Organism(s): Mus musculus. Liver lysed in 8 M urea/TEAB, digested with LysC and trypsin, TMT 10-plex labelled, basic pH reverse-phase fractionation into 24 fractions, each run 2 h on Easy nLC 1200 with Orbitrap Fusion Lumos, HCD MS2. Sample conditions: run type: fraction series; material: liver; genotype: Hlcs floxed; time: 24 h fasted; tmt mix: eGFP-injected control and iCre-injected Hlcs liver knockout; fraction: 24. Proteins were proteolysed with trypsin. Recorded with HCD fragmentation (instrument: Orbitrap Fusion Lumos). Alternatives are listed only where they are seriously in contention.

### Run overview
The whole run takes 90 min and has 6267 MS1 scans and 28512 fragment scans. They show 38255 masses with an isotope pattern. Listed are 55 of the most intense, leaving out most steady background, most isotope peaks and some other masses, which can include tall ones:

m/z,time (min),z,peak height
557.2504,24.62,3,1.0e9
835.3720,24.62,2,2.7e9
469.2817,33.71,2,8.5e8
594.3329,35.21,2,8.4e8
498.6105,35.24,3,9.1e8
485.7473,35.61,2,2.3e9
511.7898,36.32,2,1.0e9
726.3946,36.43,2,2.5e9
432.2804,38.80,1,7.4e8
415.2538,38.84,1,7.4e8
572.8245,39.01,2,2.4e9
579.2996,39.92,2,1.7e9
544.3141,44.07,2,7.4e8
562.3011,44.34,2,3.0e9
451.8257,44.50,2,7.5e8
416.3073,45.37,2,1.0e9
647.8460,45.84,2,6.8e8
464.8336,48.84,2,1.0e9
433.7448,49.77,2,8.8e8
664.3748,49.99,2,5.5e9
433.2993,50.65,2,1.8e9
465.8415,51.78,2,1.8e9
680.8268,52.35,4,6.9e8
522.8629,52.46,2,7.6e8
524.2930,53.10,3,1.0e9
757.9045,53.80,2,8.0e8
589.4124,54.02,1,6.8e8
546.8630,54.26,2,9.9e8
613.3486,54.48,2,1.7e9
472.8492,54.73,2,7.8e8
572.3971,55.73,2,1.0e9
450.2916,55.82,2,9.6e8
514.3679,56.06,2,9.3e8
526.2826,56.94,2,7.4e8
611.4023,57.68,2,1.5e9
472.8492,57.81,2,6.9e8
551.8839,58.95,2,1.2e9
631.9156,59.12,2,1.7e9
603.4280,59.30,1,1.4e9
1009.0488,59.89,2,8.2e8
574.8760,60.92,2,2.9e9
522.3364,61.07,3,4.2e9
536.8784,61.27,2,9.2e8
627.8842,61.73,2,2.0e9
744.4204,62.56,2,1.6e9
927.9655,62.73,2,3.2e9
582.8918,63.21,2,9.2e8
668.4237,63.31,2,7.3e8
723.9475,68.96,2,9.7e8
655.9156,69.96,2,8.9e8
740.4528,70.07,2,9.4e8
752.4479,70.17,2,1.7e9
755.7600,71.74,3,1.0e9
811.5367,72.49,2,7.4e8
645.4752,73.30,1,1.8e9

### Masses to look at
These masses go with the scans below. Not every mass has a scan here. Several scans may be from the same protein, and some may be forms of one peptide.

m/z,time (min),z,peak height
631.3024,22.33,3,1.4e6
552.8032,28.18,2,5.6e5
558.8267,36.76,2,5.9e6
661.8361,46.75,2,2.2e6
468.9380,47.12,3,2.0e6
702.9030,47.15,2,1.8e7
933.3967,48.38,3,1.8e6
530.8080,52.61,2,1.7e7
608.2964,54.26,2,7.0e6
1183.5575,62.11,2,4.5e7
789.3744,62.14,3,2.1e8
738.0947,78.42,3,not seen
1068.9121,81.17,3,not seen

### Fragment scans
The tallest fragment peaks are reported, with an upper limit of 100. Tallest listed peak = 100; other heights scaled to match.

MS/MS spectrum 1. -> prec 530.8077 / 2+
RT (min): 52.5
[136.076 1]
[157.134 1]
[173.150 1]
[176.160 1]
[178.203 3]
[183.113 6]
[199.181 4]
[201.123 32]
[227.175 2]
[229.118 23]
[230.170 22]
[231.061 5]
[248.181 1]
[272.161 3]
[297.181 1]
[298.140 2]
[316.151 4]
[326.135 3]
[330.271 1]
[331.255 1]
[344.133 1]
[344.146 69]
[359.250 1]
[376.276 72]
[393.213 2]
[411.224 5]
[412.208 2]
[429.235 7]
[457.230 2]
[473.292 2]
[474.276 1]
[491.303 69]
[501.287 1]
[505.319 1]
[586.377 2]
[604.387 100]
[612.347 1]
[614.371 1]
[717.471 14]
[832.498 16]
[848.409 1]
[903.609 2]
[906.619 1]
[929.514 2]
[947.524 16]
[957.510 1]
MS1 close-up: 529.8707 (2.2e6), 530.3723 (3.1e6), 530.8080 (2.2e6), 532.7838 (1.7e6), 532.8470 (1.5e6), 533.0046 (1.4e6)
Marked peaks: 376.276: y1, 491.303: y2, 604.387: y3, 717.471: y4, 832.498: y5, 947.524: y6, 229.118: b2, 344.146: b3, 457.230: b4, 359.250: y1-NH3, 473.292: y2-H2O, 474.276: y2-NH3, 586.377: y3-H2O, 929.514: y6-H2O, 326.135: b3-H2O, 201.123: a2, 316.151: a3, 429.235: a4, 199.181: internal IL-CO, 227.175: internal IL, 231.061: internal DD, 230.170: cleaved tag
Proposed peptide: IDDILDK[TMT6plex]
Reliability: 50%
Alternative assignments: IDDLIDK[TMT6plex], 50%
Protein: Synapse-associated protein 1 (Syap1, Q9D5V6) (or a close relative)

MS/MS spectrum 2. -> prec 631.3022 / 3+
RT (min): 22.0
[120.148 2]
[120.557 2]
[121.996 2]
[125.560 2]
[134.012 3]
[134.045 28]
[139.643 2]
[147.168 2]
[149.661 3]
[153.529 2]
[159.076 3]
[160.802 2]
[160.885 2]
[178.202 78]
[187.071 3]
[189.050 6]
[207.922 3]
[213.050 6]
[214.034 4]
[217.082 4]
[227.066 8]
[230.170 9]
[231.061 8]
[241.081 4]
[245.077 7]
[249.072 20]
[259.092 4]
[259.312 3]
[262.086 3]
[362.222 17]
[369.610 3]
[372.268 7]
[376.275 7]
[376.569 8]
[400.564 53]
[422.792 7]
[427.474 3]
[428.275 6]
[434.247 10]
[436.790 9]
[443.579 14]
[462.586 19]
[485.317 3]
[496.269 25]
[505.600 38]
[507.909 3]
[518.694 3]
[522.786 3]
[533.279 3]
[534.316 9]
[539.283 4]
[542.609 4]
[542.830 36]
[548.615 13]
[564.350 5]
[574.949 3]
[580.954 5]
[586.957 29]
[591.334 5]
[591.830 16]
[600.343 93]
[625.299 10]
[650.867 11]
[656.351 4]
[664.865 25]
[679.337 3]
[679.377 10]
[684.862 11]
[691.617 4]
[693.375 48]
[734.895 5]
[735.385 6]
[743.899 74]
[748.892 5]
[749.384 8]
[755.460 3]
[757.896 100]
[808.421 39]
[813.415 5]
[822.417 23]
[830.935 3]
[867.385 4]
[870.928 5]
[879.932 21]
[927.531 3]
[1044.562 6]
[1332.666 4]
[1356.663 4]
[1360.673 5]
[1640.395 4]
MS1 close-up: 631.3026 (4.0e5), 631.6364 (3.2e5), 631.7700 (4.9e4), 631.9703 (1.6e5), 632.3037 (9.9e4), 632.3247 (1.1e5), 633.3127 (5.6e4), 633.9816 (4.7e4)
Marked peaks: 134.045: y1, 249.072: y2, 372.268: b2++, 436.790: b3++, 485.317: b4++, 542.830: b5++, 600.343: b6++, 664.865: b7++, 693.375: b8++, 757.896: b9++, 822.417: b10++, 879.932: b11++, 231.061: y2-H2O, 428.275: b3-NH3++, 534.316: b5-NH3++, 591.334: b6-H2O++, 591.830: b6-NH3++, 656.351: b7-NH3++, 684.862: b8-NH3++, 748.892: b9-H2O++, 749.384: b9-NH3++, 813.415: b10-H2O++, 870.928: b11-H2O++, 625.299: prec-H2O+++, 159.076: internal EG-CO, 187.071: internal EG, 217.082: internal DE-CO, 227.066: internal DE-H2O, 241.081: internal EE-H2O, 245.077: internal DE, 259.092: internal EE, 230.170: cleaved tag
Proposed peptide: [TMT6plex]-K[TMT6plex]REPDDEGEEDD
Reliability: 99%
Protein: Acidic leucine-rich nuclear phosphoprotein 32 family member A (Anp32a, O35381)

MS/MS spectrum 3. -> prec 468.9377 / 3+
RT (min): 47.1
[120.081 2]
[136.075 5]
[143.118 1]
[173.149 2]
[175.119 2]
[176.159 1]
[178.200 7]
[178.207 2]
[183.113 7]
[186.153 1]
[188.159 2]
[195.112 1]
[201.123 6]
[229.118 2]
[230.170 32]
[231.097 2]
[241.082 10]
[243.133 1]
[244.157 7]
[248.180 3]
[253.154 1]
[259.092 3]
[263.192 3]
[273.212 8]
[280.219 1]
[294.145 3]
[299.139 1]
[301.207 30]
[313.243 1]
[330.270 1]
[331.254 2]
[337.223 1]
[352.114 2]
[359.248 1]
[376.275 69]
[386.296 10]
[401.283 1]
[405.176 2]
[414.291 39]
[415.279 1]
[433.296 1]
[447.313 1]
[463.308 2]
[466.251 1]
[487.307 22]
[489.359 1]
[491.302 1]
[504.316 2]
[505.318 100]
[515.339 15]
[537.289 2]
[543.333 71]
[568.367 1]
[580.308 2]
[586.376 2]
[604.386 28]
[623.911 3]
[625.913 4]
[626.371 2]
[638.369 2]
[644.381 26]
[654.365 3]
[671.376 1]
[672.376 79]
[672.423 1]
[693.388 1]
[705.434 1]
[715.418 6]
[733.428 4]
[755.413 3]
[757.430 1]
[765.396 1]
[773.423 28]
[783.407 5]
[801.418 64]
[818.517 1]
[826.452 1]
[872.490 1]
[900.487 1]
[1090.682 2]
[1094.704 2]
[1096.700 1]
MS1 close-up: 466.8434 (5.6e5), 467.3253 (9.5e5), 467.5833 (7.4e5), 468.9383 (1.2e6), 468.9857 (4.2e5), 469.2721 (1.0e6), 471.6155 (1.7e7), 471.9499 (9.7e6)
Marked peaks: 376.275: y1, 505.318: y2, 604.386: y3, 733.428: y4, 301.207: b1, 414.291: b2, 543.333: b3, 672.376: b4, 801.418: b5, 900.487: b6, 359.248: y1-NH3, 487.307: y2-H2O, 244.157: y2-H2O++, 586.376: y3-H2O, 715.418: y4-H2O, 654.365: b4-H2O, 783.407: b5-H2O, 273.212: a1, 386.296: a2, 515.339: a3, 644.381: a4, 773.423: a5, 872.490: a6, 201.123: internal EV-CO, 229.118: internal EV, 231.097: internal EE-CO, 241.082: internal EE-H2O, 243.133: internal LE, 259.092: internal EE, 230.170: cleaved tag
Proposed peptide: [TMT6plex]-ALEEEVEK[TMT6plex]
Reliability: 99%
Protein: Optineurin (Optn, Q8K3K8)

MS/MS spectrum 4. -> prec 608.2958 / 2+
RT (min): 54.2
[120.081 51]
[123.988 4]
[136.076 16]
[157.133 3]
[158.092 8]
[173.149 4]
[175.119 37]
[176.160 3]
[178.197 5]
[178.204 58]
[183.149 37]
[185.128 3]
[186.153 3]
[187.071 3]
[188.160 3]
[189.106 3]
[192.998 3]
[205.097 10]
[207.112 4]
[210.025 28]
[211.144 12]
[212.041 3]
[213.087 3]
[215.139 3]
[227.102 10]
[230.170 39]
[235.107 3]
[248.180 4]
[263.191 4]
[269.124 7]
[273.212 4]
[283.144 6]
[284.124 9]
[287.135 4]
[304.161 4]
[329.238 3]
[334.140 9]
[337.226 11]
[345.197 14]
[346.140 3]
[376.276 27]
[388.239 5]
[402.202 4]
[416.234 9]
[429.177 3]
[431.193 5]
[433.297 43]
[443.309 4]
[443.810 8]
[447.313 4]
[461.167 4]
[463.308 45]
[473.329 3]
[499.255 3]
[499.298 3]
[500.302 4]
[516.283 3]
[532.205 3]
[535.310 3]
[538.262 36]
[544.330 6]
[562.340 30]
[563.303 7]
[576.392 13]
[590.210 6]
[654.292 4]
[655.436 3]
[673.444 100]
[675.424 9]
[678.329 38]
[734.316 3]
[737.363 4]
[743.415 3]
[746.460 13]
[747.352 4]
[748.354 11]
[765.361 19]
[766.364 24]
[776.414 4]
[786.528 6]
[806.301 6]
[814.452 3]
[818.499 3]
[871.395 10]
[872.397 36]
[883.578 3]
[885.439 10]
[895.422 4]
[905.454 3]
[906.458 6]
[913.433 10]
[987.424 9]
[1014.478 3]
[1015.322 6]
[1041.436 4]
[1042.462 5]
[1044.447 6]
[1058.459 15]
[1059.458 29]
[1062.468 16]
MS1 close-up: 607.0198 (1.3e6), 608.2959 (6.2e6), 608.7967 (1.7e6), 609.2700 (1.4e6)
Marked peaks: 175.119: y1, 304.161: y2, 538.262: y4, 871.395: y7, 345.197: b1, 416.234: b2, 563.303: b3, 678.329: b4, 765.361: b5, 158.092: y1-NH3, 287.135: y2-NH3, 747.352: b5-H2O, 388.239: a2, 535.310: a3, 737.363: a5, 334.140: internal AFD, 120.081: imm. F, 230.170: cleaved tag
Proposed peptide: [TMT6plex]-DAFDSFER
Reliability: 99%
Protein: Tetratricopeptide repeat protein 39C (Ttc39c, Q8VE09)

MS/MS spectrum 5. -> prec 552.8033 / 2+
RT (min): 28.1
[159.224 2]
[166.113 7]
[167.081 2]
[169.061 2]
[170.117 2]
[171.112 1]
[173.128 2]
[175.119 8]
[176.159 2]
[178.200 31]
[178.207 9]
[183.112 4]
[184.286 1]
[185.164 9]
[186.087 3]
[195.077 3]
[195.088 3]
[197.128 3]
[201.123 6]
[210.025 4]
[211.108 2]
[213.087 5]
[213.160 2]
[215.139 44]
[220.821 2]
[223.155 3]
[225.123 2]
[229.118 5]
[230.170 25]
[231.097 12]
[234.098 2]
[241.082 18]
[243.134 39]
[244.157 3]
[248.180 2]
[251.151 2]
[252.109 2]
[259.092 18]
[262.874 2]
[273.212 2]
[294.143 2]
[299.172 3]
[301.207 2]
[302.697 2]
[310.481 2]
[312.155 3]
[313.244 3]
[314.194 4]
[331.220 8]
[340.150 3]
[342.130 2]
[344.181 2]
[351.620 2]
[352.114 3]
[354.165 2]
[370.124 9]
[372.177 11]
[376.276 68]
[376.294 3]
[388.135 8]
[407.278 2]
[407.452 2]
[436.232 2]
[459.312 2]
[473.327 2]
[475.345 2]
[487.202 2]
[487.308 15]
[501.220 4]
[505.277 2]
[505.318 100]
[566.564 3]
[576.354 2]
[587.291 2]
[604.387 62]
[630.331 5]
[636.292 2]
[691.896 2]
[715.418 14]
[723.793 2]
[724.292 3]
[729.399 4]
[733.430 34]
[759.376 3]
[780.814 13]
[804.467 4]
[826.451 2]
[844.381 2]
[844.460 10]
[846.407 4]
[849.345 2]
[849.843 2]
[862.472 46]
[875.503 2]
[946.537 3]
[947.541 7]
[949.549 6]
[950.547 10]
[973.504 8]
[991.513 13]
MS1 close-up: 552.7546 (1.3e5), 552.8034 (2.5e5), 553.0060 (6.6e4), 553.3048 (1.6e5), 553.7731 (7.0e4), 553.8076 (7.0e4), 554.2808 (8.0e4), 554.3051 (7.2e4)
Compared with scan 3, this peptide measures about 300.20 Da lighter. The peaks in common include that scan's y1, y2, y3 and y4. Moved by the same mass: that scan's b3 to 243.134 (b2 here), b4 to 372.177 (b3 here), b5 to 501.220 (b4 here).
Marked peaks: 376.276: y1, 505.318: y2, 604.387: y3, 733.430: y4, 862.472: y5, 991.513: y6, 243.134: b2, 372.177: b3, 501.220: b4, 487.308: y2-H2O, 715.418: y4-H2O, 844.460: y5-H2O, 973.504: y6-H2O, 225.123: b2-H2O, 354.165: b3-H2O, 215.139: a2, 344.181: a3, 201.123: internal EV-CO, 211.108: internal EV-H2O, 229.118: internal EV, 231.097: internal EE-CO, 241.082: internal EE-H2O, 259.092: internal EE, 370.124: internal EEE-H2O, 388.135: internal EEE, 487.202: internal EEEV, 230.170: cleaved tag
Proposed peptide: LEEEVEK[TMT6plex]
Reliability: 95%
Protein: Optineurin (Optn, Q8K3K8) (or a close relative)

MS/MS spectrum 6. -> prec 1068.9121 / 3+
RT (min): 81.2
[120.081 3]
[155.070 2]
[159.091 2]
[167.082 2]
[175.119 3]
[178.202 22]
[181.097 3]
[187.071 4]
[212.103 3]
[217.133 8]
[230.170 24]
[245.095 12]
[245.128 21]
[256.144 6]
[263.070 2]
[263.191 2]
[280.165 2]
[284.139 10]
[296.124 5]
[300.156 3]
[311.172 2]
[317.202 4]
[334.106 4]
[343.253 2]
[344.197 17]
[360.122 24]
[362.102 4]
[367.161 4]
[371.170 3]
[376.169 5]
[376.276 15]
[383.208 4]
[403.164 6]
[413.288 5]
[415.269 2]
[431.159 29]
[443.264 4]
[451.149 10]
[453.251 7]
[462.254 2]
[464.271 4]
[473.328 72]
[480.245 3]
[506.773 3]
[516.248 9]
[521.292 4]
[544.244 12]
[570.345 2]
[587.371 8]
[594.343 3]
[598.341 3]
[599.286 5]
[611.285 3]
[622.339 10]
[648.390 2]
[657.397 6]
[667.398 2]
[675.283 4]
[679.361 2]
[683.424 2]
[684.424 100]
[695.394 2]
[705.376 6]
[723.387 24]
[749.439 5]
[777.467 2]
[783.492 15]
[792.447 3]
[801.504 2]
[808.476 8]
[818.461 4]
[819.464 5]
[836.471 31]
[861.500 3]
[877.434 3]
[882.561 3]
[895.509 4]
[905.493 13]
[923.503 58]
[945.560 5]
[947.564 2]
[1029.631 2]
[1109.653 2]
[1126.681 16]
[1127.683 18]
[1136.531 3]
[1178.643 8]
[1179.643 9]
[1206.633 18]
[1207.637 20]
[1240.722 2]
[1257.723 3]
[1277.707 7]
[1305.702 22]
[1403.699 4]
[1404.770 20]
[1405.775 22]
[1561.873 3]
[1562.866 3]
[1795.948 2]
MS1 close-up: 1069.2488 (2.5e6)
Marked peaks: 376.276: y1, 473.328: y2, 587.371: y3, 684.424: y4, 783.492: y5, 882.561: y6, 1029.631: y7, 1126.681: y8, 1257.723: y9, 317.202: b1, 464.271: b2, 521.292: b3, 622.339: b4, 723.387: b5, 836.471: b6, 923.503: b7, 1206.633: b9, 1305.702: b10, 1404.770: b11, 570.345: y3-NH3, 667.398: y4-NH3, 1109.653: y8-NH3, 705.376: b5-H2O, 818.461: b6-H2O, 905.493: b7-H2O, 594.343: a4, 695.394: a5, 808.476: a6, 895.509: a7, 1178.643: a9, 1277.707: a10, 187.071: internal DA, 212.103: internal PN, 217.133: internal PF-CO, 245.095: internal PM[Oxidation], 245.128: internal PF, 256.144: internal PW-CO, 263.070: internal M[Oxidation]D, 284.139: internal PW, 300.156: internal DAL, 311.172: internal VPN, 334.106: internal M[Oxidation]DA, 344.197: internal PFV, 360.122: internal PM[Oxidation]D, 371.170: internal SPW, 376.169: internal MPF, 383.208: internal PWV, 431.159: internal PM[Oxidation]DA, 443.264: internal PFVV, 544.244: internal PM[Oxidation]DAL, 675.283: internal PM[Oxidation]DALM, 120.081: imm. F, 159.091: imm. W, 230.170: cleaved tag, 1127.683: y8 13C, 1179.643: a9 13C, 1207.637: b9 13C, 1405.775: b11 13C
Proposed peptide: [TMT6plex]-SFGTTISPWVVPM[Oxidation]DALMPFVVPNPK[TMT6plex]
Reliability: 90%
Alternative assignments: [TMT6plex]-SFGTTISPWVVPMDALM[Oxidation]PFVVPNPK[TMT6plex], 10%
Protein: Fumarylacetoacetase (Fah, P35505)

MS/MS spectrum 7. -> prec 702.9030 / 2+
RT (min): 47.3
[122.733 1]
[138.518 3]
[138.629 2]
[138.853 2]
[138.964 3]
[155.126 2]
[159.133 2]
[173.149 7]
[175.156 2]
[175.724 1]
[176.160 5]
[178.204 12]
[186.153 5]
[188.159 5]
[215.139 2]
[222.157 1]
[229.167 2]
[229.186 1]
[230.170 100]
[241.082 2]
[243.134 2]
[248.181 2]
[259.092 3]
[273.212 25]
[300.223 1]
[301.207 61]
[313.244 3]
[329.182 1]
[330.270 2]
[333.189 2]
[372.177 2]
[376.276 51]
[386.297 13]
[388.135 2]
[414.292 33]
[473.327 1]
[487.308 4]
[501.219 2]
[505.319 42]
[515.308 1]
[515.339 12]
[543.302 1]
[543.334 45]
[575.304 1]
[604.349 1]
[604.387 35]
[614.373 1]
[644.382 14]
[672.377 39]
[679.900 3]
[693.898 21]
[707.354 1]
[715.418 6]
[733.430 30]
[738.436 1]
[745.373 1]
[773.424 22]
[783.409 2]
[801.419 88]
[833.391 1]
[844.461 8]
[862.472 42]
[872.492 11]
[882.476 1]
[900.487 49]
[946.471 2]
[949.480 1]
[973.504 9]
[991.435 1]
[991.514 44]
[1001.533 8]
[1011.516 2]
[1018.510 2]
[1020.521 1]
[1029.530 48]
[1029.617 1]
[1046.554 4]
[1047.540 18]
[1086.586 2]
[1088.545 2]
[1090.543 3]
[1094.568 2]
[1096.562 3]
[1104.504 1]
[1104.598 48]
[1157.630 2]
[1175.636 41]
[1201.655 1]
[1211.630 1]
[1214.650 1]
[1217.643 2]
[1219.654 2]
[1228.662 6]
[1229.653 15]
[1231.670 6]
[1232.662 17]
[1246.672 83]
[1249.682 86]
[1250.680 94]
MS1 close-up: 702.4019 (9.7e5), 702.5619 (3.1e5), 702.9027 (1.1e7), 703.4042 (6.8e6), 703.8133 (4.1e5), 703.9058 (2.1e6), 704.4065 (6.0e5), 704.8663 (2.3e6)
Same neutral mass as scan 3, in a different charge state and at about the same time. The peaks in common include scan 3's b3, b4, b5, b6, y1, y2, y3 and y4.
Marked peaks: 376.276: y1, 505.319: y2, 604.387: y3, 733.430: y4, 862.472: y5, 991.514: y6, 1104.598: y7, 301.207: b1, 414.292: b2, 543.334: b3, 672.377: b4, 801.419: b5, 900.487: b6, 1029.530: b7, 487.308: y2-H2O, 715.418: y4-H2O, 844.461: y5-H2O, 973.504: y6-H2O, 1086.586: y7-H2O, 783.409: b5-H2O, 882.476: b6-H2O, 1011.516: b7-H2O, 273.212: a1, 386.297: a2, 515.339: a3, 644.382: a4, 773.424: a5, 872.492: a6, 1001.533: a7, 693.898: prec-H2O++, 215.139: internal LE-CO, 241.082: internal EE-H2O, 243.134: internal LE, 259.092: internal EE, 372.177: internal LEE, 388.135: internal EEE, 501.219: internal LEEE, 230.170: cleaved tag
Proposed peptide: [TMT6plex]-ALEEEVEK[TMT6plex]
Reliability: 99%
Protein: Optineurin (Optn, Q8K3K8)

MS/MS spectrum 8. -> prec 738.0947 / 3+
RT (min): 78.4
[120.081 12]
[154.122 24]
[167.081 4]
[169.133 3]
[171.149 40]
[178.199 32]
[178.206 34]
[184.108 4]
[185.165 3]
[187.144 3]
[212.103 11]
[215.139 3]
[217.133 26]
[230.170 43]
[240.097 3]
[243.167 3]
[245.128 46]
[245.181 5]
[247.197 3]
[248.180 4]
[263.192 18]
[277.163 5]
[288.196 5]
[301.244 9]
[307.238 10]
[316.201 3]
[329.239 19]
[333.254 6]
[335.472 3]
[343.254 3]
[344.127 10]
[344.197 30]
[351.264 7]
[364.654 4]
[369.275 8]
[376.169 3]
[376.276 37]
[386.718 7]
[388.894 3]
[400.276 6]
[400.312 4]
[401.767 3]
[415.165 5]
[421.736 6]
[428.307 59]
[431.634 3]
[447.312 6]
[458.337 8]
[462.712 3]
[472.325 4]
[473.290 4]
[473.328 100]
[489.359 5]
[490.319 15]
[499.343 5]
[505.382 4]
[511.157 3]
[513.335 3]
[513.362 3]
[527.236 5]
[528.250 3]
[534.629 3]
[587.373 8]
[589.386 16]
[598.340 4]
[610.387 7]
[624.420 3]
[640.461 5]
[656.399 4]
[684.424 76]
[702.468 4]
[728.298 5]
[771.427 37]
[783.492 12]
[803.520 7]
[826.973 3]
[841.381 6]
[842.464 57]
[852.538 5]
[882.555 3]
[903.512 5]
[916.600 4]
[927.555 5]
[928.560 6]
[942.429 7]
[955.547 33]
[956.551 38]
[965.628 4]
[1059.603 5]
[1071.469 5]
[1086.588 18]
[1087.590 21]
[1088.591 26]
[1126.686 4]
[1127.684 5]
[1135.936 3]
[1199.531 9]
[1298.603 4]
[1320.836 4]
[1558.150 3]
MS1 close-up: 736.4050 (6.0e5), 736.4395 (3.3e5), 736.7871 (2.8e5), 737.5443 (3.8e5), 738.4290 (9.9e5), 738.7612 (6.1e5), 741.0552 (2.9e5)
Relative to scan 6, the neutral mass is about 992.45 Da lighter. The peaks in common include that scan's y1, y2, y3, y4, y5, y6 and y8.
Marked peaks: 376.276: y1, 473.328: y2, 587.373: y3, 684.424: y4, 783.492: y5, 882.555: y6, 1126.686: y8, 329.239: b1, 428.307: b2, 656.399: b4, 771.427: b5, 842.464: b6, 955.547: b7, 1086.588: b8, 301.244: a1, 400.312: a2, 927.555: a7, 344.127: internal PMD, 344.197: internal PFV, 376.169: internal MPF, 415.165: internal PMDA, 528.250: internal PMDAL, 120.081: imm. F, 230.170: cleaved tag, 928.560: a7 13C, 956.551: b7 13C, 1087.590: b8 13C, 1088.591: b8 13C2, 1127.684: y8 13C
Proposed peptide: [TMT6plex]-VVPMDALMPFVVPNPK[TMT6plex]
Reliability: 99%
Protein: Fumarylacetoacetase (Fah, P35505)

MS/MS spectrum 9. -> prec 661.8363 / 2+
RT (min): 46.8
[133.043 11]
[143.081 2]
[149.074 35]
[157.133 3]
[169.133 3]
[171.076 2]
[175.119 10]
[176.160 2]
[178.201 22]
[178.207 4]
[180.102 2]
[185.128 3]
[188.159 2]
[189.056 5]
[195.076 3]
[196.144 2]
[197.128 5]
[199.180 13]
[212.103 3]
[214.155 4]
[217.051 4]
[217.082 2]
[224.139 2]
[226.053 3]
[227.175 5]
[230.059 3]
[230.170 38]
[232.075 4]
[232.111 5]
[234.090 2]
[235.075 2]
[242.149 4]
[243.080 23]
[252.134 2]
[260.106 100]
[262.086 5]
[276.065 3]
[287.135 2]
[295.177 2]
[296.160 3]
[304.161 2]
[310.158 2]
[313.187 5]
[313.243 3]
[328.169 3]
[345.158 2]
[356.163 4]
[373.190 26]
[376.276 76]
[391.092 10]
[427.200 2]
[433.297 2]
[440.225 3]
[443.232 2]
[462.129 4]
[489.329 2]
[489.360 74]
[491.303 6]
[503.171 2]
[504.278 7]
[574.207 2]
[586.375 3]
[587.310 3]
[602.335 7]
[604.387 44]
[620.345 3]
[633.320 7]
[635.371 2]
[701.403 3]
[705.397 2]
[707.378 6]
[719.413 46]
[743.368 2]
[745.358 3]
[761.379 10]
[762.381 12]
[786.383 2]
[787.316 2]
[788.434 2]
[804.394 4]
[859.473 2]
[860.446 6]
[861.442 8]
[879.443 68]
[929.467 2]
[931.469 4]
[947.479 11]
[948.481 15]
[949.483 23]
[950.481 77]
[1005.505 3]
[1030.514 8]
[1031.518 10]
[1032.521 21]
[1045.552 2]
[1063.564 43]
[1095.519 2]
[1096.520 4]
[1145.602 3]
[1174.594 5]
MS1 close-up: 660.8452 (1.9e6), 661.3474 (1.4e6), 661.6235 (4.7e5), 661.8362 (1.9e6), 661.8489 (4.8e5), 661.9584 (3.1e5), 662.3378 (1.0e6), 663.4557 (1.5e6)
Marked peaks: 376.276: y1, 489.360: y2, 604.387: y3, 719.413: y4, 879.443: y5, 440.225: y5++, 950.481: y6, 1063.564: y7, 260.106: b2, 373.190: b3, 586.375: y3-H2O, 701.403: y4-H2O, 1045.552: y7-H2O, 1174.594: y8-NH3, 587.310: y8-H2O++, 243.080: b2-NH3, 356.163: b3-NH3, 427.200: b4-NH3, 232.111: a2, 157.133: internal LA-CO, 185.128: internal LA, 214.155: internal QL-CO, 232.075: internal AC[Carbamidomethyl], 242.149: internal QL, 276.065: internal C[Carbamidomethyl]D, 313.187: internal QLA, 345.158: internal LAC[Carbamidomethyl], 391.092: internal C[Carbamidomethyl]DD, 462.129: internal AC[Carbamidomethyl]DD, 133.043: imm. C(cam), 230.170: cleaved tag
Proposed peptide: MQLAC[Carbamidomethyl]DDLK[TMT6plex]
Reliability: 99%
Protein: Tetratricopeptide repeat protein 39C (Ttc39c, Q8VE09)

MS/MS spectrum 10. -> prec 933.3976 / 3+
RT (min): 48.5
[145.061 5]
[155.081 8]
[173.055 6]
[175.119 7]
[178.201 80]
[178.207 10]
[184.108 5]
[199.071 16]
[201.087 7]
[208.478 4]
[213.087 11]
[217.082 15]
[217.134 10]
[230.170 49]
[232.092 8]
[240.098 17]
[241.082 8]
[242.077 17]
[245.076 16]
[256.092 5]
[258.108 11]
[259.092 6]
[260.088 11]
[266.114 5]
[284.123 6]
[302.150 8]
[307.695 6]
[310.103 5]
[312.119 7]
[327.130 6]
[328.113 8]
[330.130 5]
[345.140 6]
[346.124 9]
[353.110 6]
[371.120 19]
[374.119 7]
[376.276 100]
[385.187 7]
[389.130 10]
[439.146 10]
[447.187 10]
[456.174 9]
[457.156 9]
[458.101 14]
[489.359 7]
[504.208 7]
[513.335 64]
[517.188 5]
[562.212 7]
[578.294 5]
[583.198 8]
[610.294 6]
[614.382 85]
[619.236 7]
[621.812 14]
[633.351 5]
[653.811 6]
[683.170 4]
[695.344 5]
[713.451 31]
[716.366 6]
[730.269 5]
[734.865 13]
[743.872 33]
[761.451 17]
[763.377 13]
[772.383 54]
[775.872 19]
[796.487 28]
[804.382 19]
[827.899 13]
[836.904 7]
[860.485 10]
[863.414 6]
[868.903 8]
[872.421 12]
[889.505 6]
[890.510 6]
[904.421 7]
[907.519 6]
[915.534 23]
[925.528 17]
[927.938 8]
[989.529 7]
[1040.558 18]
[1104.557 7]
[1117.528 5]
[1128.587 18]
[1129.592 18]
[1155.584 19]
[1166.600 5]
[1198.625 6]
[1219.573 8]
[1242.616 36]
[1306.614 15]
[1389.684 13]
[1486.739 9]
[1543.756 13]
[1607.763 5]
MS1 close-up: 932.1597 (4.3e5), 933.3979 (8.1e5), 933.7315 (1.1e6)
Marked peaks: 376.276: y1, 513.335: y2, 614.382: y3, 307.695: y3++, 713.451: y4, 860.485: y5, 989.529: y6, 1104.557: y7, 1219.573: y8, 610.294: y8++, 1306.614: y9, 653.811: y9++, 775.872: y11++, 1607.763: y12, 804.382: y12++, 868.903: y13++, 904.421: y14++, 173.055: b2, 260.088: b3, 389.130: b4, 517.188: b5, 796.487: y5-CH4SO, 925.528: y6-CH4SO, 1040.558: y7-CH4SO, 1155.584: y8-CH4SO, 578.294: y8-CH4SO++, 1242.616: y9-CH4SO, 621.812: y9-CH4SO++, 1389.684: y10-CH4SO, 1486.739: y11-CH4SO, 743.872: y11-CH4SO++, 1543.756: y12-CH4SO, 772.383: y12-CH4SO++, 836.904: y13-CH4SO++, 872.421: y14-CH4SO++, 242.077: b3-H2O, 371.120: b4-H2O, 145.061: a2, 232.092: a3, 240.098: internal AEG-H2O, 258.108: internal AEG, 266.114: internal EGP-H2O, 284.123: internal EGP, 302.150: internal GPF, 312.119: internal EEA-H2O, 327.130: internal SEQ-H2O, 328.113: internal TDE-H2O, 330.130: internal EEA, 345.140: internal SEQ, 346.124: internal TDE, 374.119: internal DEE, 447.187: internal PFSD, 562.212: internal PFSDD, 230.170: cleaved tag
Proposed peptide: DGSEQTDEEAEGPFSDDEM[Oxidation]VTHK[TMT6plex]
Reliability: 99%
Protein: Receptor expression-enhancing protein 3 (Reep3, Q99KK1)

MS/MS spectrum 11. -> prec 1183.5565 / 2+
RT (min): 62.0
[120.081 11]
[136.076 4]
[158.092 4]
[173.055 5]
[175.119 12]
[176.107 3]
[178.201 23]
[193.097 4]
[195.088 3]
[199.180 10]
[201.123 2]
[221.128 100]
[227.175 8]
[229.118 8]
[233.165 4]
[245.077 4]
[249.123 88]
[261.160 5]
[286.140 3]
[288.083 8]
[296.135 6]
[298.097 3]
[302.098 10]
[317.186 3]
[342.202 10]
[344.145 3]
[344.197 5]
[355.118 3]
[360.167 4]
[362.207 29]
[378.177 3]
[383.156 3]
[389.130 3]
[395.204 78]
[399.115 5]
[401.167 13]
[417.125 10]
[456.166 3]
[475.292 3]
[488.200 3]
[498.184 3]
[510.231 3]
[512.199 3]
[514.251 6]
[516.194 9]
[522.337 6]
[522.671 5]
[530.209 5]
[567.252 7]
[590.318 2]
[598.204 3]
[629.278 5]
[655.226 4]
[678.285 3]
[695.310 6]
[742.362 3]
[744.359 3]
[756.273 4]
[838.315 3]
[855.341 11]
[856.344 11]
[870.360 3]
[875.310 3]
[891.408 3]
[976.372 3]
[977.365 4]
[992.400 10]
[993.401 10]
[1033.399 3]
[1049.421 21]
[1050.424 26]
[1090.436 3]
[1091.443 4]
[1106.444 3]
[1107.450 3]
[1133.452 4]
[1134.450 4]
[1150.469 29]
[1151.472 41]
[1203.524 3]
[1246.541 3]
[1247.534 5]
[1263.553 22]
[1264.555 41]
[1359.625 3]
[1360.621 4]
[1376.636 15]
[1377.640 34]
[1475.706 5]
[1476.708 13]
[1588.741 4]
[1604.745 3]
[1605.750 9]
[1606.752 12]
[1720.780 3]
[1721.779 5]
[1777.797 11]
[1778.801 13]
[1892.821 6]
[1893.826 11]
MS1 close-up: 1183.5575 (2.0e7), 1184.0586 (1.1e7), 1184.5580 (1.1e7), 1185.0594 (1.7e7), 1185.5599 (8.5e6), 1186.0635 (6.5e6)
Marked peaks: 175.119: y1, 395.204: y3, 510.231: y4, 567.252: y5, 695.310: y6, 855.341: y7, 992.400: y8, 1049.421: y9, 1150.469: y10, 1263.553: y11, 1376.636: y12, 1475.706: y13, 1604.745: y14, 249.123: b2, 362.207: b3, 475.292: b4, 590.318: b5, 891.408: b8, 158.092: y1-NH3, 378.177: y3-NH3, 678.285: y6-NH3, 838.315: y7-NH3, 1133.452: y10-NH3, 344.197: b3-H2O, 744.359: b7-H2O, 221.128: a2, 173.055: internal DG, 195.088: internal GH, 199.180: internal LL-CO, 201.123: internal LD-CO, 227.175: internal LL, 229.118: internal LD, 233.165: internal FL-CO, 245.077: internal DE, 261.160: internal FL, 286.140: internal LDG, 288.083: internal DGD, 296.135: internal TGH, 298.097: internal HC[Carbamidomethyl], 302.098: internal GDE, 342.202: internal LLD, 344.145: internal DEV, 355.118: internal GHC[Carbamidomethyl], 401.167: internal LDGD, 417.125: internal DGDE, 456.166: internal TGHC[Carbamidomethyl], 120.081: imm. F, 136.076: imm. Y, 856.344: y7 13C, 993.401: y8 13C, 1050.424: y9 13C, 1134.450: y10-NH3 13C, 1151.472: y10 13C
Proposed peptide: TFLLDGDEVIITGHC[Carbamidomethyl]QGDGYR
Reliability: 99%
Protein: Fumarylacetoacetase (Fah, P35505)

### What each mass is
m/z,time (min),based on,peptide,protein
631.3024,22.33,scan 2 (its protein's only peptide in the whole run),[TMT6plex]-K[TMT6plex]REPDDEGEEDD,Anp32a (rests on one peptide)
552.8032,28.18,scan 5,LEEEVEK[TMT6plex],Optn (or a close relative)
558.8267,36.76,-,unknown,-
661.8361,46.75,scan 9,MQLAC[Carbamidomethyl]DDLK[TMT6plex],Ttc39c
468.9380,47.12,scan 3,[TMT6plex]-ALEEEVEK[TMT6plex],Optn
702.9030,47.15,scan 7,[TMT6plex]-ALEEEVEK[TMT6plex],Optn
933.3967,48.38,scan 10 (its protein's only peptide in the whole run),DGSEQTDEEAEGPFSDDEM[Oxidation]VTHK[TMT6plex],Reep3 (rests on one peptide)
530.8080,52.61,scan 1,IDDILDK[TMT6plex] (I or L uncertain),Syap1 (or a close relative)
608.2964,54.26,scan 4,[TMT6plex]-DAFDSFER,Ttc39c
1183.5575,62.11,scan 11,TFLLDGDEVIITGHC[Carbamidomethyl]QGDGYR,Fah
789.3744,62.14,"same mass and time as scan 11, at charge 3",TFLLDGDEVIITGHC[Carbamidomethyl]QGDGYR,Fah
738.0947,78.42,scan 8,[TMT6plex]-VVPMDALMPFVVPNPK[TMT6plex],Fah
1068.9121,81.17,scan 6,[TMT6plex]-SFGTTISPWVVPM[Oxidation]DALMPFVVPNPK[TMT6plex] (site uncertain),Fah

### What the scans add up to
- Scans 3, 5 and 7: 2 peptides of Optineurin (Optn, Q8K3K8). These scans cover residues 134-141 of its 584 residues. 1 of the peptides could also come from a close relative.
- Scans 4 and 9: 2 peptides of Tetratricopeptide repeat protein 39C (Ttc39c, Q8VE09). These scans cover residues 80-88 and 368-375 of its 580 residues.
- Scans 6, 8 and 11: 3 peptides of Fumarylacetoacetase (Fah, P35505). These scans cover residues 254-278 and 382-402 of its 419 residues.